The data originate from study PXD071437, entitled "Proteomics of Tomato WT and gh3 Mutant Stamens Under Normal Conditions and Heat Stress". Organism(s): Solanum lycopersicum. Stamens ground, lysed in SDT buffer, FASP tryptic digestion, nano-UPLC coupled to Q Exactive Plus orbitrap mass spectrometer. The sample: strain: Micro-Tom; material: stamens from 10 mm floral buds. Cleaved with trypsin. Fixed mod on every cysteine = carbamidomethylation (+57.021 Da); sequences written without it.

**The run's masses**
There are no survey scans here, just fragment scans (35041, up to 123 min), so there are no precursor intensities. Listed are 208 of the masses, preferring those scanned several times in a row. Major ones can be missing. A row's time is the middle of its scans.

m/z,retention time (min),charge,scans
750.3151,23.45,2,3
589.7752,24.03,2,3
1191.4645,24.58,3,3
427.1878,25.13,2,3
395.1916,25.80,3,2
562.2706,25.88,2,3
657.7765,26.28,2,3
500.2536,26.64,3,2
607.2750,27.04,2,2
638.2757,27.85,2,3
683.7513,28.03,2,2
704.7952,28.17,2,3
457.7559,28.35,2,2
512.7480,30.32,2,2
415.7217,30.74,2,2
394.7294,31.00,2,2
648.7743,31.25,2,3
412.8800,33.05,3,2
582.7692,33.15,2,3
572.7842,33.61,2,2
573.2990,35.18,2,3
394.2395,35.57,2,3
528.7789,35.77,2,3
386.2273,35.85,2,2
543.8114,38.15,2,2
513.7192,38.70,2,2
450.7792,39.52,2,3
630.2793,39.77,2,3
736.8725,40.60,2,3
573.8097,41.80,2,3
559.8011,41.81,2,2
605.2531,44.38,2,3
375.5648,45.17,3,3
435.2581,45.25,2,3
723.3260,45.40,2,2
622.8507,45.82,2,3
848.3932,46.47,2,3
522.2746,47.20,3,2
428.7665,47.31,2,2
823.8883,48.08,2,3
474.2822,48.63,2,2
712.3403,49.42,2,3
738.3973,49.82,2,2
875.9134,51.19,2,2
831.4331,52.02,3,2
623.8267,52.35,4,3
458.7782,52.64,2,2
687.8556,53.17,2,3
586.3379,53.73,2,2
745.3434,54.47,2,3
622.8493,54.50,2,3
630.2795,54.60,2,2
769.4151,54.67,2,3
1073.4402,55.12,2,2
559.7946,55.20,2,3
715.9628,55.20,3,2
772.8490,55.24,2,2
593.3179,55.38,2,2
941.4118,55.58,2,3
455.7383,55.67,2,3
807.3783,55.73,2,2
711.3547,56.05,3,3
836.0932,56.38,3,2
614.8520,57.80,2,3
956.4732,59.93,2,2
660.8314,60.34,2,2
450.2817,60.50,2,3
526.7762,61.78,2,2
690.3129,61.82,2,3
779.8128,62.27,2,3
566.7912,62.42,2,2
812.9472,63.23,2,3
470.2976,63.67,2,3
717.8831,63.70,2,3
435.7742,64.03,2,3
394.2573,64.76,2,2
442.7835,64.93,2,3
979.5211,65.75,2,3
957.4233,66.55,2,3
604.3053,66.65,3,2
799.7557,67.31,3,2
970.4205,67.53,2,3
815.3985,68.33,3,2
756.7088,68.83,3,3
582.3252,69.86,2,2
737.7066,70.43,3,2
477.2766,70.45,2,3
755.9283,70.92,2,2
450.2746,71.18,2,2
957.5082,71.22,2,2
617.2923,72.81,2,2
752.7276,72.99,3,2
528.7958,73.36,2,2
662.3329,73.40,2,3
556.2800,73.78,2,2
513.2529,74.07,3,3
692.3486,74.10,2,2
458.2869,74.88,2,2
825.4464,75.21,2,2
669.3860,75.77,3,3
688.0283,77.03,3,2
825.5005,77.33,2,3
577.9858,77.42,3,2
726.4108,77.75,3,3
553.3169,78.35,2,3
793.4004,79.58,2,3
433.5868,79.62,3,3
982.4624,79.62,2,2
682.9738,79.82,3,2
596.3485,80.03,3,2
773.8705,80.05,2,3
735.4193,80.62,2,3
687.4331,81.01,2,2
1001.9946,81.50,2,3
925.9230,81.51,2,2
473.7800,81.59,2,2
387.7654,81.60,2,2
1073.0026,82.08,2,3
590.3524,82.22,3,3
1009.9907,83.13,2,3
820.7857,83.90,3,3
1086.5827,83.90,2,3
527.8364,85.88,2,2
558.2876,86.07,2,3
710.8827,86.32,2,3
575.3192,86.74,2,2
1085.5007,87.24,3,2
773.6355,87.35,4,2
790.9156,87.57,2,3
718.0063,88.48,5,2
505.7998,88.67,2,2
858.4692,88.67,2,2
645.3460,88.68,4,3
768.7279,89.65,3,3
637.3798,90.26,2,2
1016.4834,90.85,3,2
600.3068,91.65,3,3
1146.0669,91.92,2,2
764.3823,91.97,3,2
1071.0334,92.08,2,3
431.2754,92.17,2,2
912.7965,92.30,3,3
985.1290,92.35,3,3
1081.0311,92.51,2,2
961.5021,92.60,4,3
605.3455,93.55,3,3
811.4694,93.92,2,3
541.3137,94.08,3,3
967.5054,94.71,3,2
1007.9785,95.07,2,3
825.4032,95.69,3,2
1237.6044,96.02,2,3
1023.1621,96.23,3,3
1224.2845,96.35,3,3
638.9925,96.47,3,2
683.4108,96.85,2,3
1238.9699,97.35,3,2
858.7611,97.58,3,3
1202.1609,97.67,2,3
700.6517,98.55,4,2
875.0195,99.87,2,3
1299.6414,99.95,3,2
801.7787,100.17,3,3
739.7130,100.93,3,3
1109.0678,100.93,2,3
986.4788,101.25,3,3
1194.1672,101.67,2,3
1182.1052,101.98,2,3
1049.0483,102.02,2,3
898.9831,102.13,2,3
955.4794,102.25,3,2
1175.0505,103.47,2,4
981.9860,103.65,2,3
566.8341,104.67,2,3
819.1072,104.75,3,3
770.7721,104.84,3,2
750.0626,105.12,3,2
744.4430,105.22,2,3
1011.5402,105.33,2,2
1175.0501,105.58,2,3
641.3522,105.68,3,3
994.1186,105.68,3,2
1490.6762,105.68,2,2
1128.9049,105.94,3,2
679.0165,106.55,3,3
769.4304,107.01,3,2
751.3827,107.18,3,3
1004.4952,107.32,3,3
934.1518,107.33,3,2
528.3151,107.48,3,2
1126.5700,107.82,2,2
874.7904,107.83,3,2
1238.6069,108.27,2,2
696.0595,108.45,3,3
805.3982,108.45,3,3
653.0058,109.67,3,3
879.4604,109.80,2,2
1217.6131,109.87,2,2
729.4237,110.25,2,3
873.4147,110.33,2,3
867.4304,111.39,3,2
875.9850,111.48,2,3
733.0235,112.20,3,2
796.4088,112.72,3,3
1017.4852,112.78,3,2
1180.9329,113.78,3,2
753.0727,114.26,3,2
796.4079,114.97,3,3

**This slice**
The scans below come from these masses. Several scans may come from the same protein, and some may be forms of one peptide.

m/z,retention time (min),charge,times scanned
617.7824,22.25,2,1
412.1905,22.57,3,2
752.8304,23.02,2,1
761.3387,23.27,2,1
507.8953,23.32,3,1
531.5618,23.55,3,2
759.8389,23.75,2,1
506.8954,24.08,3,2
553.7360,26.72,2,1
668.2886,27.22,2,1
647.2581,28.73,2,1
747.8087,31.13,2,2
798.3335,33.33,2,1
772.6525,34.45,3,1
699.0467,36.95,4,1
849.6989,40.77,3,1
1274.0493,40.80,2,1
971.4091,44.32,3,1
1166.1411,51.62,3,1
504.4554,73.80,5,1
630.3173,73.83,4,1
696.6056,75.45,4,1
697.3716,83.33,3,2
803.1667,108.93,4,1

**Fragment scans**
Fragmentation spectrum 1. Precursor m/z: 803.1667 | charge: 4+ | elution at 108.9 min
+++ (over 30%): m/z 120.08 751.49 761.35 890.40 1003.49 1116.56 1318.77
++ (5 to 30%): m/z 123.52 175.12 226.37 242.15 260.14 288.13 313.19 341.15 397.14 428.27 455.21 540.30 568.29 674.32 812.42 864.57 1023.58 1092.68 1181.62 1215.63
Peak identities: none
Hits: none found

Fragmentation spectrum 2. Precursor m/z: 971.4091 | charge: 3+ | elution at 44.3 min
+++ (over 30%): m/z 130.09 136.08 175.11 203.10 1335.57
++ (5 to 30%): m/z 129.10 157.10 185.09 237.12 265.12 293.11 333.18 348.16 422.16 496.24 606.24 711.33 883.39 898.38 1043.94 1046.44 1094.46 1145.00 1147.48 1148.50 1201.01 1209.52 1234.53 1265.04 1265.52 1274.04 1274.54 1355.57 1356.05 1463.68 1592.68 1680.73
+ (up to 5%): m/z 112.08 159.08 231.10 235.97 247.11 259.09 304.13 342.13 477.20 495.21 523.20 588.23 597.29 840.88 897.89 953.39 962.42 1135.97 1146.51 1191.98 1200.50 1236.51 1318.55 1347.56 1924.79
Peak identities:
y1-H2O	129.10
y1-NH3	130.09
imm Y	136.08
a2	175.11
b2-H2O	185.09
b2	203.10
internal ET	231.10
internal TY-CO	237.12
internal TY-H2O	247.11
internal EE	259.09
internal TY	265.12
internal YE	293.11
y3	333.18
b3-H2O	348.16
internal YEE	422.16
b4-H2O	477.20
b4	495.21
y4	496.24
internal TYEE	523.20
y5	597.29
b5-H2O	606.24
y6	711.33
y8	883.39
y16++	897.89
y17-H2O++	953.39
y17++	962.42
b18++	1043.94
y9	1046.44
y19++	1094.46
y20-H2O++	1135.97
y20++	1145.00
y10	1147.48
b21-NH3++	1200.50
y21-NH3++	1201.01
y21++	1209.52
y11	1234.53
y22-H2O++	1265.04
y22-NH3++	1265.52
y22++	1274.04
y22++ isotope	1274.54
y12-NH3	1318.55
y12	1335.57
y23++	1355.57
y13	1463.68
y14	1592.68
Hits:
  TTYEETTYEDSEKTSTYGDNTYGEK | confident, 99%

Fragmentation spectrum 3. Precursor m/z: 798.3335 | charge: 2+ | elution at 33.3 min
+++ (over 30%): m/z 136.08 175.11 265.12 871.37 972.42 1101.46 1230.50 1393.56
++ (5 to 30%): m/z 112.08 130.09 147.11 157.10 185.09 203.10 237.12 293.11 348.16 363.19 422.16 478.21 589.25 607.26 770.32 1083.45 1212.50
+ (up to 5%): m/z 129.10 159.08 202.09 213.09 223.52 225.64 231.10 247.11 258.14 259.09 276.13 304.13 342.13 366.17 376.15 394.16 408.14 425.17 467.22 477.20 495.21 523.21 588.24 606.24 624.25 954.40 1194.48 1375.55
Peak identities:
y1-H2O	129.10
y1-NH3	130.09
imm Y	136.08
y1	147.11
a2	175.11
b2-H2O	185.09
b2	203.10
internal ET-H2O	213.09
internal ET	231.10
internal TY-CO	237.12
internal TY-H2O	247.11
y2-H2O	258.14
internal EE	259.09
internal TY	265.12
internal YE	293.11
b3-H2O	348.16
y3	363.19
b3	366.17
internal TYE-H2O	376.15
internal TYE	394.16
internal YED	408.14
internal YEE	422.16
a4	467.22
b4-H2O	477.20
y4	478.21
b4	495.21
internal TYEE	523.21
y5-H2O	589.25
b5-H2O	606.24
y5	607.26
b5	624.25
y6	770.32
y7	871.37
y8-H2O	954.40
y8	972.42
y9-H2O	1083.45
y9	1101.46
y10-H2O	1212.50
y10	1230.50
y11-H2O	1375.55
y11	1393.56
Hits:
  TTYEETTYEDSEK | confident, 99%

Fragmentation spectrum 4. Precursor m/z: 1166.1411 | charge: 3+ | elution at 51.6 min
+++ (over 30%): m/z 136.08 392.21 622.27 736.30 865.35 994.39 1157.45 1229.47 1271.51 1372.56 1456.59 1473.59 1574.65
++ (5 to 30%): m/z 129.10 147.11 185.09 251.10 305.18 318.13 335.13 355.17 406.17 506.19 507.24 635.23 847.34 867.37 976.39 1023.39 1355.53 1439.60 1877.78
Peak identities:
y1-H2O	129.10
imm Y	136.08
y1	147.11
internal SY	251.10
y3	305.18
internal SET	318.13
internal YGN	335.13
y4	392.21
b5-NH3	506.19
y5	507.24
y6	622.27
b6-NH3	635.23
y7	736.30
y8-H2O	847.34
y8	865.35
y9-H2O	976.39
y9	994.39
y10	1157.45
b13	1229.47
y11	1271.51
y12-NH3	1355.53
y12	1372.56
b16	1456.59
y13	1473.59
y14	1574.65
y17	1877.78
Hits:
  TSYGNEEGGYGGGVGAYSSETTTNYEENDDSGTK | fairly confident, 90%

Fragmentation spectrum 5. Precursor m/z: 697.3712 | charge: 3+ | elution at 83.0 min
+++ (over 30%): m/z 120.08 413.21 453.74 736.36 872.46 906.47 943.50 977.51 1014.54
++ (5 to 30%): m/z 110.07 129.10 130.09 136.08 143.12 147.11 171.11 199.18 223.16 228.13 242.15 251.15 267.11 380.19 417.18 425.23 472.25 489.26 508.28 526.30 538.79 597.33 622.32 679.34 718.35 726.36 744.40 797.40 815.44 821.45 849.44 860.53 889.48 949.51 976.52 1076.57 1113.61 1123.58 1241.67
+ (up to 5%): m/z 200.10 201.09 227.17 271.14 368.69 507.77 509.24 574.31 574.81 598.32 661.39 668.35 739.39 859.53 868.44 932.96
Peak identities:
imm H	110.07
imm F	120.08
y1-H2O	129.10
y1-NH3	130.09
internal LG-CO	143.12
y1	147.11
internal LG	171.11
internal AAG	200.10
a2	223.16
internal LGG	228.13
internal LGA	242.15
b2	251.15
internal HE	267.11
internal AAGA	271.14
b7++	368.69
b3	380.19
y3	413.21
b8++	425.23
b9++	453.74
y9++	472.25
b10++	489.26
y10++	507.77
b4	509.24
y4	526.30
b11++	538.79
b12++	574.31
b12++ isotope	574.81
y5	597.33
b5	622.32
b6	679.34
b7-H2O	718.35
b7	736.36
y6	744.40
y7	815.44
a8	821.45
b8	849.44
y8	872.46
b9	906.47
y9	943.50
a10	949.51
b10	977.51
y10	1014.54
b11	1076.57
y11	1113.61
y13	1241.67
Hits:
  HLEELGGLGAVAAGAFALHEK | confident, 99%

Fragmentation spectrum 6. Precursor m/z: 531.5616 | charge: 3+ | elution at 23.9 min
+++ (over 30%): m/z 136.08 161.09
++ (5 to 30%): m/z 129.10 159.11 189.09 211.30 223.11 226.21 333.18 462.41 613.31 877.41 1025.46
Peak identities:
y1-H2O	129.10
imm Y	136.08
a2	161.09
b2	189.09
y3	333.18
y9	1025.46
Hits:
  TSYSEGDDNKYGEK | tentative, 60%

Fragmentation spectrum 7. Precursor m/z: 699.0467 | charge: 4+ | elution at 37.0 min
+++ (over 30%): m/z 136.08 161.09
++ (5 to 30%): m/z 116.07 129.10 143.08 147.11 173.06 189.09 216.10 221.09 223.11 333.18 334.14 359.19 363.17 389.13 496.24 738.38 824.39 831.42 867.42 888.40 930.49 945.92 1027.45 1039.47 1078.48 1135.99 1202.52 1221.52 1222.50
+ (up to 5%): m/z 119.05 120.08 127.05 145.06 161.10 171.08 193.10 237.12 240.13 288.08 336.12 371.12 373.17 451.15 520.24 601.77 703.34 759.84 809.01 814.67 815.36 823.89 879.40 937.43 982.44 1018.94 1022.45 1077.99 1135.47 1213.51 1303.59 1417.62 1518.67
Peak identities:
y1-H2O	129.10
imm Y	136.08
internal GD-CO	145.06
y1	147.11
a2	161.09
b2-H2O	171.08
internal GD	173.06
b2	189.09
internal YG-CO	193.10
internal TN	216.10
internal YG	221.09
internal GDD	288.08
y3	333.18
b3-H2O	334.14
internal YGD	336.12
internal EKT	359.19
internal GDDT	389.13
internal YGDD	451.15
y4	496.24
y9++	520.24
y10++	601.77
y6	738.38
y13++	759.84
y21+++	814.67
y14++	823.89
y7	867.42
y15-H2O++	879.40
y15++	888.40
y16++	945.92
y8	982.44
y17-NH3++	1018.94
y9-NH3	1022.45
y17++	1027.45
y9	1039.47
y18++	1077.99
y19++	1135.47
y10	1202.52
y21++	1221.52
b21-NH3++	1222.50
y11	1303.59
y12	1417.62
y13	1518.67
Hits:
  TSYGDDTYDEKTNTYGDENKYGEK | confident, 99%

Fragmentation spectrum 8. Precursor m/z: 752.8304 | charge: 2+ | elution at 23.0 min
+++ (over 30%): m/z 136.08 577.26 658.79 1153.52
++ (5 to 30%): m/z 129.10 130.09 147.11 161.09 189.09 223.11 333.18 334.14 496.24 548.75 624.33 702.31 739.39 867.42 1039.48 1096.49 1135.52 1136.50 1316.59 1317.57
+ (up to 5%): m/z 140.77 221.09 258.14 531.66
Peak identities:
y1-H2O	129.10
y1-NH3	130.09
imm Y	136.08
y1	147.11
a2	161.09
b2	189.09
internal YG	221.09
y2-H2O	258.14
y3	333.18
b3-H2O	334.14
y4	496.24
y10++	548.75
y11++	577.26
y5	624.33
y12++	658.79
y13++	702.31
y7	867.42
y9	1039.48
y10	1096.49
y11-H2O	1135.52
y11-NH3	1136.50
y11	1153.52
y12	1316.59
Hits:
  TSYGGGDENKYGEK | confident, 99%

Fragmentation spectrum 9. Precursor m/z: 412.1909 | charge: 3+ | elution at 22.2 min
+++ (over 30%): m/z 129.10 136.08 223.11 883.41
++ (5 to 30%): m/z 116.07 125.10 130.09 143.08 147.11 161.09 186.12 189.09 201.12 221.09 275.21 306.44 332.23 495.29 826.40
Peak identities:
y1-H2O	129.10
y1-NH3	130.09
imm Y	136.08
y1	147.11
a2	161.09
internal GK	186.12
b2	189.09
internal YG	221.09
y2	275.21
y3	332.23
y4	495.29
y7	826.40
y8	883.41
Hits:
  TSYGDDTYGKK | confident, 99%

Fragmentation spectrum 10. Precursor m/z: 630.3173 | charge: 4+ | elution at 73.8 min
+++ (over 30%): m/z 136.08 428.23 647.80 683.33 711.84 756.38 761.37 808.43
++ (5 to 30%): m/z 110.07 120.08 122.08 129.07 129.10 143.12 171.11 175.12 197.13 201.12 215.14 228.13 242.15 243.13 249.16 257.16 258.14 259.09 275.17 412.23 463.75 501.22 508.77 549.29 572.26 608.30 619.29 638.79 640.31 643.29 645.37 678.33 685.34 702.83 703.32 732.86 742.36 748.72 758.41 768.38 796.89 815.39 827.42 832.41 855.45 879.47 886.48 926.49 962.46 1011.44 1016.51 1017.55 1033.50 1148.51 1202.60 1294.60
Peak identities:
imm H	110.07
imm F	120.08
internal GA	129.07
y1-H2O	129.10
internal AV-CO	143.12
internal AV	171.11
a2	215.14
internal AVG	228.13
internal AAV	242.15
b2	243.13
y2-H2O	257.16
y2-NH3	258.14
internal EE	259.09
y2	275.17
y3	412.23
b4	501.22
y4	549.29
y10++	619.29
y11++	647.80
y5	678.33
y12++	683.33
b6	685.34
y13-H2O++	702.83
y13-NH3++	703.32
y13++	711.84
b7	756.38
y14++	761.37
y15++	796.89
y6	815.39
y16++	832.41
b8	855.45
b9	926.49
y7	962.46
y8	1033.50
y11	1294.60
Hits:
  IEEEIAAVAAVGAGGFAFHEHHQK | confident, 99%

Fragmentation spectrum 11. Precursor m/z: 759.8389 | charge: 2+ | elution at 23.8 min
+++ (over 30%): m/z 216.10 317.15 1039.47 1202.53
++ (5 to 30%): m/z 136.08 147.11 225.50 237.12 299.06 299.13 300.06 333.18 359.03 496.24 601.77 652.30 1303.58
Compared with scan 7, the neutral mass is about 1274.49 Da lighter. Shared peaks include that scan's y1, y3, y4, y9, y10, y10++ and y11.
Peak identities:
imm Y	136.08
y1	147.11
b2	216.10
b3-H2O	299.13
b3	317.15
y3	333.18
y4	496.24
y10++	601.77
y11++	652.30
y9	1039.47
y10	1202.53
y11	1303.58
Hits:
  TNTYGDENKYGEK | confident, 99%

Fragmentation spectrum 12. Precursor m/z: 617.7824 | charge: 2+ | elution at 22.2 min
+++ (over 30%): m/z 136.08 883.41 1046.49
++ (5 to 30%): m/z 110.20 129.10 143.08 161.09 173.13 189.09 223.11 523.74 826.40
Same neutral mass as scan 9, at another charge and at about the same time. Shared peaks include scan 9's b2, y7 and y8.
Peak identities:
y1-H2O	129.10
imm Y	136.08
a2	161.09
b2	189.09
y9++	523.74
y7	826.40
y8	883.41
y9	1046.49
Hits:
  TSYGDDTYGKK | fairly confident, 90%

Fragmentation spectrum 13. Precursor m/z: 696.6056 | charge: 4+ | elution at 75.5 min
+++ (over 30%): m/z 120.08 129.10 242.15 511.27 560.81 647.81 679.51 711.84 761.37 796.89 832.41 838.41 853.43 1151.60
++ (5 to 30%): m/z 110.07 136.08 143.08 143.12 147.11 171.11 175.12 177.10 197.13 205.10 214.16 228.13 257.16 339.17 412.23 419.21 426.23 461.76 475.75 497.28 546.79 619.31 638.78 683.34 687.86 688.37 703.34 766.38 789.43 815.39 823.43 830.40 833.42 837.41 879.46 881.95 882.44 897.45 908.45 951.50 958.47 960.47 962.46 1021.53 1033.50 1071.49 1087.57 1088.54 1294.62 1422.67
Compared with scan 10, the neutral mass is about 265.15 Da heavier. The peaks in common include that scan's y8, y11, y11++, y12++, y13++, y14++, y15++ and y16++. Shifted by that mass: scan 10's b4 to 766.38 (b6 here), b7 to 1021.53 (b9 here).
Peak identities:
imm H	110.07
imm F	120.08
y1-H2O	129.10
internal AA	143.08
internal AV-CO	143.12
y1	147.11
internal AV	171.11
internal GF-CO	177.10
internal GF	205.10
internal AVG	228.13
internal AAV	242.15
y2-H2O	257.16
y3	412.23
b8++	475.75
b15+++	497.28
b9++	511.27
b10++	560.81
b5-H2O	619.31
y11++	647.81
y12++	683.34
y13++	711.84
y14++	761.37
b6	766.38
y15++	796.89
y6	815.39
y16++	832.41
b7	879.46
y17++	881.95
y18-H2O++	908.45
y7	962.46
b9	1021.53
y8	1033.50
y11	1294.62
y13	1422.67
Hits:
  HKIEEEIAAVAAVGAGGFAFHEHHQK | confident, 99%

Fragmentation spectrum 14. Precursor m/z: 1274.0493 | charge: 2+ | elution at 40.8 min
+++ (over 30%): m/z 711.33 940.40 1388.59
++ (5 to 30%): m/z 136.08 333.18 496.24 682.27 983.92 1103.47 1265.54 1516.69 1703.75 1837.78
Peak identities:
imm Y	136.08
y3	333.18
y4	496.24
b7	682.27
y6	711.33
y9	940.40
y10	1103.47
parent-NH3++	1265.54
y13	1388.59
y14	1516.69
Hits:
  TSYGGDTYGEKPTSYGGDNTYGEK | fairly confident, 90%

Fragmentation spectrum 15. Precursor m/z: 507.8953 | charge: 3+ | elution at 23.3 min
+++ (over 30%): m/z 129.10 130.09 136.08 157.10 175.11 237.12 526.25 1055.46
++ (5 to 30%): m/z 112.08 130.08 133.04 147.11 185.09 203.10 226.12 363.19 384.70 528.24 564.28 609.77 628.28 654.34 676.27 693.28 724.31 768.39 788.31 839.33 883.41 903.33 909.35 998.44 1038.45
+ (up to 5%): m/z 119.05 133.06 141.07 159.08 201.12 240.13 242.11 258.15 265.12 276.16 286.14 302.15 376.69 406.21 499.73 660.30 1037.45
Peak identities:
y1-H2O	129.10
y1-NH3	130.09
imm Y	136.08
y1	147.11
a2	175.11
b2-H2O	185.09
b2	203.10
internal TY-CO	237.12
y2-H2O	258.15
internal TY	265.12
y2	276.16
b3-H2O	286.14
y3	363.19
y6++	384.70
internal NKY	406.21
y8++	499.73
y4	526.25
y9++	528.24
y10++	609.77
y5	654.34
y11++	660.30
y6	768.39
y7	883.41
y8	998.44
y9-H2O	1037.45
y9-NH3	1038.45
y9	1055.46
Hits:
  TTTYGDDNKYSEK | confident, 99%

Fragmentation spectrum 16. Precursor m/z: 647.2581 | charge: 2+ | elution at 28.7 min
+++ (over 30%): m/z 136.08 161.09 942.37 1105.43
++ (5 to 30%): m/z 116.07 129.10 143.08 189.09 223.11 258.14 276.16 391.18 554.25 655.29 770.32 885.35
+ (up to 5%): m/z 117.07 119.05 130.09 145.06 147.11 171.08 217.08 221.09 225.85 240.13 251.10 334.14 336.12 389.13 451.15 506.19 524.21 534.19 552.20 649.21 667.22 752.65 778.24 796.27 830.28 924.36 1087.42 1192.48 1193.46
Peak identities:
y1-H2O	129.10
y1-NH3	130.09
imm Y	136.08
y1	147.11
a2	161.09
b2-H2O	171.08
b2	189.09
internal DT	217.08
internal YG	221.09
internal SY-CO	223.11
internal SY	251.10
y2-H2O	258.14
y2	276.16
b3-H2O	334.14
internal YGD	336.12
internal GDDT	389.13
y3	391.18
internal YGDD	451.15
b5-H2O	506.19
b5	524.21
y4	554.25
y5	655.29
y6	770.32
y7	885.35
y8-H2O	924.36
y8	942.37
y9-H2O	1087.42
y9	1105.43
y10	1192.48
Hits:
  TSYGDDTYDEK | confident, 99%

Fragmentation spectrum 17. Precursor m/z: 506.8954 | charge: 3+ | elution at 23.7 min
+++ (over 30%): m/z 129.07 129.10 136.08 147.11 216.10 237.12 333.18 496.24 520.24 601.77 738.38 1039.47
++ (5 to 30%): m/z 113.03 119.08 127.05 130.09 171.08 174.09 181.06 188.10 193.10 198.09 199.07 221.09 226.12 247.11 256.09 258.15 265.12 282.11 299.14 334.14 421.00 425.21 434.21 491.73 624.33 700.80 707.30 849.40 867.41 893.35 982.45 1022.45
Same neutral mass as scan 11, at another charge and at about the same time. Recurring here: scan 11's b2, y1, y3, y4, y9 and y10++.
Peak identities:
y1-H2O	129.10
y1-NH3	130.09
imm Y	136.08
y1	147.11
a2	188.10
internal YG-CO	193.10
b2-H2O	198.09
b2-NH3	199.07
b2	216.10
internal YG	221.09
internal TY-CO	237.12
internal TY-H2O	247.11
y2-H2O	258.15
internal TY	265.12
b3-H2O	299.14
y3	333.18
y7-H2O++	425.21
y7++	434.21
y8++	491.73
y4	496.24
y9++	520.24
y10++	601.77
y5	624.33
y12-NH3++	700.80
y6	738.38
y7-H2O	849.40
y7	867.41
y8	982.45
y9-NH3	1022.45
y9	1039.47
Hits:
  TNTYGDENKYGEK | confident, 99%

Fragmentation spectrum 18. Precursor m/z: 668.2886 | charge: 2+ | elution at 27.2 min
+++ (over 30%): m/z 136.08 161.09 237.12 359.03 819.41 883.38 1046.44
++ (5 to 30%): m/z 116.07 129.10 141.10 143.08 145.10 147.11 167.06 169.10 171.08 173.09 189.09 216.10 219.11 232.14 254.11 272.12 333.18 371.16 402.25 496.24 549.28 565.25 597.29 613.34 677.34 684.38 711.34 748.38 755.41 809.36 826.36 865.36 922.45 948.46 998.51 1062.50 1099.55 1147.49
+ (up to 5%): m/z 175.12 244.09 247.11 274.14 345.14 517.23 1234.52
Compared with scan 2, the neutral mass is about 1576.64 Da lighter. Recurring here: that scan's y3, y4, y5, y6, y8, y9, y10 and y11.
Peak identities:
y1-H2O	129.10
imm Y	136.08
y1	147.11
a2	161.09
b2-H2O	171.08
b2	189.09
internal NT	216.10
b3-H2O	272.12
y3	333.18
y4	496.24
y10-H2O++	565.25
y5	597.29
y6	711.34
y7	826.36
y8-H2O	865.36
y8	883.38
y9	1046.44
y10	1147.49
y11	1234.52
Hits:
  TSTYGDNTYGEK | confident, 99%

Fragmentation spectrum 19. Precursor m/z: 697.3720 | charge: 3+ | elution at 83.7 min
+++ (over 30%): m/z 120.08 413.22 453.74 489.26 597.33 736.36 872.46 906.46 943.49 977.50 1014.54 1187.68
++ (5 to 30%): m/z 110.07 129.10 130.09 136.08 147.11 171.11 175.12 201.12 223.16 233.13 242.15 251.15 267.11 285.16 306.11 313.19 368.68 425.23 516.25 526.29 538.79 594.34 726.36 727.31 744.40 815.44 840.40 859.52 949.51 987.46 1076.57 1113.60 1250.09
Same precursor as scan 5. The peaks in common include scan 5's y4, y5, y6, y7, y8, y9, y10 and y11.
Peak identities:
imm H	110.07
imm F	120.08
y1-H2O	129.10
y1-NH3	130.09
y1	147.11
internal LG	171.11
a2	223.16
internal LGA	242.15
b2	251.15
internal HE	267.11
internal GGLG	285.16
internal AVAA	313.19
b7++	368.68
y3	413.22
b8++	425.23
b9++	453.74
b10++	489.26
y4	526.29
b11++	538.79
y5	597.33
b7	736.36
y6	744.40
y7	815.44
y8	872.46
b9	906.46
y9	943.49
a10	949.51
b10	977.50
y10	1014.54
b11	1076.57
y11	1113.60
Hits:
  HLEELGGLGAVAAGAFALHEK | confident, 99%

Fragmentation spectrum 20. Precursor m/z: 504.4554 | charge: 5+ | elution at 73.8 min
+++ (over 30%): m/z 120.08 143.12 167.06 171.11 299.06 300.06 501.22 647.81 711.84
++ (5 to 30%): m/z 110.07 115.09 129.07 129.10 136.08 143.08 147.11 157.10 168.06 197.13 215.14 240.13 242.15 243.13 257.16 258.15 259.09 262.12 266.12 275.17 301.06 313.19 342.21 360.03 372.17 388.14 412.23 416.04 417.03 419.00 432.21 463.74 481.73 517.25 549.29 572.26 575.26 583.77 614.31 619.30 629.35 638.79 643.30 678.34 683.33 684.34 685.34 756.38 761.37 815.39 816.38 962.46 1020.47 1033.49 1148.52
The same neutral mass as scan 10, in a different charge state and at about the same time. Recurring here: that scan's y6, y7, y8, y10++, y11++, y12++, y13++ and y14++.
Peak identities:
imm H	110.07
internal AA-CO	115.09
imm F	120.08
internal GA	129.07
y1-H2O	129.10
internal AA	143.08
internal AV-CO	143.12
y1	147.11
internal VG	157.10
internal AV	171.11
a2	215.14
internal AAV	242.15
b2	243.13
y2-H2O	257.16
y2-NH3	258.15
internal EE	259.09
internal GGF	262.12
y2	275.17
internal AAVA	313.19
b3	372.17
internal EEE	388.14
y3	412.23
y11+++	432.21
y7++	481.73
b4	501.22
y8++	517.25
y4	549.29
b5	614.31
y10++	619.30
y11++	647.81
y5	678.34
y12++	683.33
b6	685.34
y13++	711.84
b7	756.38
y14++	761.37
y6	815.39
y7	962.46
y8	1033.49
Hits:
  IEEEIAAVAAVGAGGFAFHEHHQK | confident, 99%

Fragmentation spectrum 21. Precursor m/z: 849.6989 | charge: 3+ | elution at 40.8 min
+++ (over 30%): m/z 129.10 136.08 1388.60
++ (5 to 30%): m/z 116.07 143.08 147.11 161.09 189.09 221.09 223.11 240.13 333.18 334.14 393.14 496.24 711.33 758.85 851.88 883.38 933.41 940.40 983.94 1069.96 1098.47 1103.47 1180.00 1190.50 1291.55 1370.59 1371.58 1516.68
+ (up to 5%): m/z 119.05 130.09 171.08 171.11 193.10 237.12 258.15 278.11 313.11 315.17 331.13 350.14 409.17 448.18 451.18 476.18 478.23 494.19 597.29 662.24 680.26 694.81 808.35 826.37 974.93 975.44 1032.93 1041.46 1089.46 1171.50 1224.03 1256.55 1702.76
The same neutral mass as scan 14, at another charge and at about the same time. Recurring here: scan 14's y3, y4, y6, y9, y10, y13 and y14.
Peak identities:
y1-H2O	129.10
y1-NH3	130.09
imm Y	136.08
y1	147.11
a2	161.09
b2-H2O	171.08
b2	189.09
internal YG-CO	193.10
internal YG	221.09
y2-H2O	258.15
internal YGG	278.11
internal DNT-H2O	313.11
y3-H2O	315.17
internal DNT	331.13
y3	333.18
b3-H2O	334.14
internal YGE	350.14
internal YGGD	393.14
b4	409.17
b5-H2O	448.18
internal TYGE	451.18
y4-H2O	478.23
internal DNTY	494.19
y4	496.24
y5	597.29
y13++	694.81
y6	711.33
y14++	758.85
y7-H2O	808.35
y7	826.37
y16++	851.88
y8	883.38
y17++	933.41
y9	940.40
y18-H2O++	974.93
y18-H2O++ isotope	975.44
y18++	983.94
y19-NH3++	1032.93
y19++	1041.46
y20++	1069.96
y21-H2O++	1089.46
y21++	1098.47
y10	1103.47
y22-NH3++	1171.50
y22++	1180.00
y11	1190.50
b12	1256.55
y12	1291.55
y13-H2O	1370.59
y13-NH3	1371.58
y13	1388.60
y14	1516.68
y16	1702.76
Hits:
  TSYGGDTYGEKPTSYGGDNTYGEK | confident, 99%

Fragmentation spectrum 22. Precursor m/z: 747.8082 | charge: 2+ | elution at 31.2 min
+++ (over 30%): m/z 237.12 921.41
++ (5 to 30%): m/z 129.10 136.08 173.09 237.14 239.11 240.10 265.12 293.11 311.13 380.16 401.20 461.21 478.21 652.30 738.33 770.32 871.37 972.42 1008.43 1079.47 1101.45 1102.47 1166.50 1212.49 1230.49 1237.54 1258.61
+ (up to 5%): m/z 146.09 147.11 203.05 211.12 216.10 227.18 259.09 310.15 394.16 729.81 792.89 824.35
Compared with scan 3, the neutral mass is about 101.05 Da lighter. Shared peaks include scan 3's y1, y4, y6, y7, y8, y9 and y10. Shifted by that mass: scan 3's b3 to 265.12 (b2 here), b4 to 394.16 (b3 here).
Peak identities:
y1-H2O	129.10
imm Y	136.08
y1	147.11
a2	237.12
internal EE	259.09
b2	265.12
b3	394.16
y4	478.21
y6	770.32
y7	871.37
y8	972.42
y9	1101.45
y10-H2O	1212.49
y10	1230.49
Hits:
  TYEETTYEDSEK | confident, 99%

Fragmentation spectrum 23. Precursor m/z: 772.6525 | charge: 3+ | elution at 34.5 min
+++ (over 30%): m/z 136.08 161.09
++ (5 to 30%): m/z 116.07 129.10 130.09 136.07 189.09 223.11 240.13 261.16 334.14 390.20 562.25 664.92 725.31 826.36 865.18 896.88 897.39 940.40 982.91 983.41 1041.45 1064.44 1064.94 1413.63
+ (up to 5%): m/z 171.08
Against scan 7, the neutral mass is about 477.22 Da lighter. Shared peaks include that scan's b2. Shifted by that mass: that scan's y6 to 261.16 (y2 here), y7 to 390.20 (y3 here), y9 to 562.25 (y5 here), y10 to 725.31 (y6 here), y11 to 826.36 (y7 here).
Peak identities:
y1-H2O	129.10
y1-NH3	130.09
imm Y	136.08
a2	161.09
b2-H2O	171.08
b2	189.09
y2	261.16
b3-H2O	334.14
y3	390.20
y5	562.25
y6	725.31
y7	826.36
y15++	896.88
y8	940.40
y17++	982.91
y17++ isotope	983.41
y9	1041.45
y18++	1064.44
y18++ isotope	1064.94
y12	1413.63
Hits:
  TSYGDDTYDEKTNTYGDENK | confident, 99%

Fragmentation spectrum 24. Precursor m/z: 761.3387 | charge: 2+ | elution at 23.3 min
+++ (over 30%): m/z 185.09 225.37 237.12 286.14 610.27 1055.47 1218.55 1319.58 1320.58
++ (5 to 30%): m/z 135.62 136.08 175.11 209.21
Peak identities:
imm Y	136.08
a2	175.11
b2-H2O	185.09
b3-H2O	286.14
y9	1055.47
y10	1218.55
y11	1319.58
y11 isotope	1320.58
Hits:
  TTTYGDDNKYSEK | fairly confident, 90%

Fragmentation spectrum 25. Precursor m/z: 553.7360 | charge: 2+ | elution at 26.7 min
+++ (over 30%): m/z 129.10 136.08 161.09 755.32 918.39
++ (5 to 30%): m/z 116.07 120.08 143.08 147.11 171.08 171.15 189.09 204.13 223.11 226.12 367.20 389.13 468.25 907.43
Compared with scan 12, this peptide measures about 128.09 Da lighter. Recurring here: scan 12's b2. Shifted by that mass: scan 12's y8 to 755.32 (y7 here), y9 to 918.39 (y8 here).
Peak identities:
y1-H2O	129.10
imm Y	136.08
y1	147.11
a2	161.09
b2-H2O	171.08
b2	189.09
y2	204.13
y3	367.20
internal GDDT	389.13
y4	468.25
y7	755.32
y8	918.39
Hits:
  TSYGDDTYGK | confident, 99%

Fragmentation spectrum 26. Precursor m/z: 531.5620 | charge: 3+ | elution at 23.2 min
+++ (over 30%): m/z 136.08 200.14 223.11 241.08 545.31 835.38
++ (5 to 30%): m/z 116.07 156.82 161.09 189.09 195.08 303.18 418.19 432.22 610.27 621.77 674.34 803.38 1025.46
Peak identities:
imm Y	136.08
a2	161.09
b2	189.09
y9	1025.46
Hits:
  TSYSEGDDNKYGEK | tentative, 60%

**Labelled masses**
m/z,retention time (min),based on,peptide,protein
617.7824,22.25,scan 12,TSYGDDTYGKK,Asr4
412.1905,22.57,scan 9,TSYGDDTYGKK,Asr4
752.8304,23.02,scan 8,TSYGGGDENKYGEK,Asr4
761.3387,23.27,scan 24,TTTYGDDNKYSEK,Asr4
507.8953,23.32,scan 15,TTTYGDDNKYSEK,Asr4
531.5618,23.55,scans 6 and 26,TSYSEGDDNKYGEK (uncertain),"Asr4, if the peptide is right"
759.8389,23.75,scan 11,TNTYGDENKYGEK,Asr4
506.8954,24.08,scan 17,TNTYGDENKYGEK,Asr4
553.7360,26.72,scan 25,TSYGDDTYGK,Asr4
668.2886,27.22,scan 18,TSTYGDNTYGEK,Asr4
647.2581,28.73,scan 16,TSYGDDTYDEK,Asr4
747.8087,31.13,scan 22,TYEETTYEDSEK,Asr4
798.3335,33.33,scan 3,TTYEETTYEDSEK,Asr4
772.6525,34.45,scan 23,TSYGDDTYDEKTNTYGDENK,Asr4
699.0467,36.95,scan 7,TSYGDDTYDEKTNTYGDENKYGEK,Asr4
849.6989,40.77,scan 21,TSYGGDTYGEKPTSYGGDNTYGEK,Asr4
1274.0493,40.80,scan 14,TSYGGDTYGEKPTSYGGDNTYGEK,Asr4
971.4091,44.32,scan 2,TTYEETTYEDSEKTSTYGDNTYGEK,Asr4
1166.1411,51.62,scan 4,TSYGNEEGGYGGGVGAYSSETTTNYEENDDSGTK,Asr4
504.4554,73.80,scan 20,IEEEIAAVAAVGAGGFAFHEHHQK,Asr4
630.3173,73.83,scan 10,IEEEIAAVAAVGAGGFAFHEHHQK,Asr4
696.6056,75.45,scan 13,HKIEEEIAAVAAVGAGGFAFHEHHQK,Asr4
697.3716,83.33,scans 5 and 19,HLEELGGLGAVAAGAFALHEK,Asr4
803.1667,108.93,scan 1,unknown,-

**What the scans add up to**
- Scans 2, 3, 4, 5, 7, 8, 9, 10, 11, 12, 13, 14, 15, 16, 17, 18, 19, 20, 21, 22, 23, 24 and 25: 17 peptides of ASR4 (Asr4, Q2QJT5). These scans cover residues 28-100, 115-152, 173-206, 220-240 and 253-278 of its 297 residues. Scans 6 and 26 may belong here too.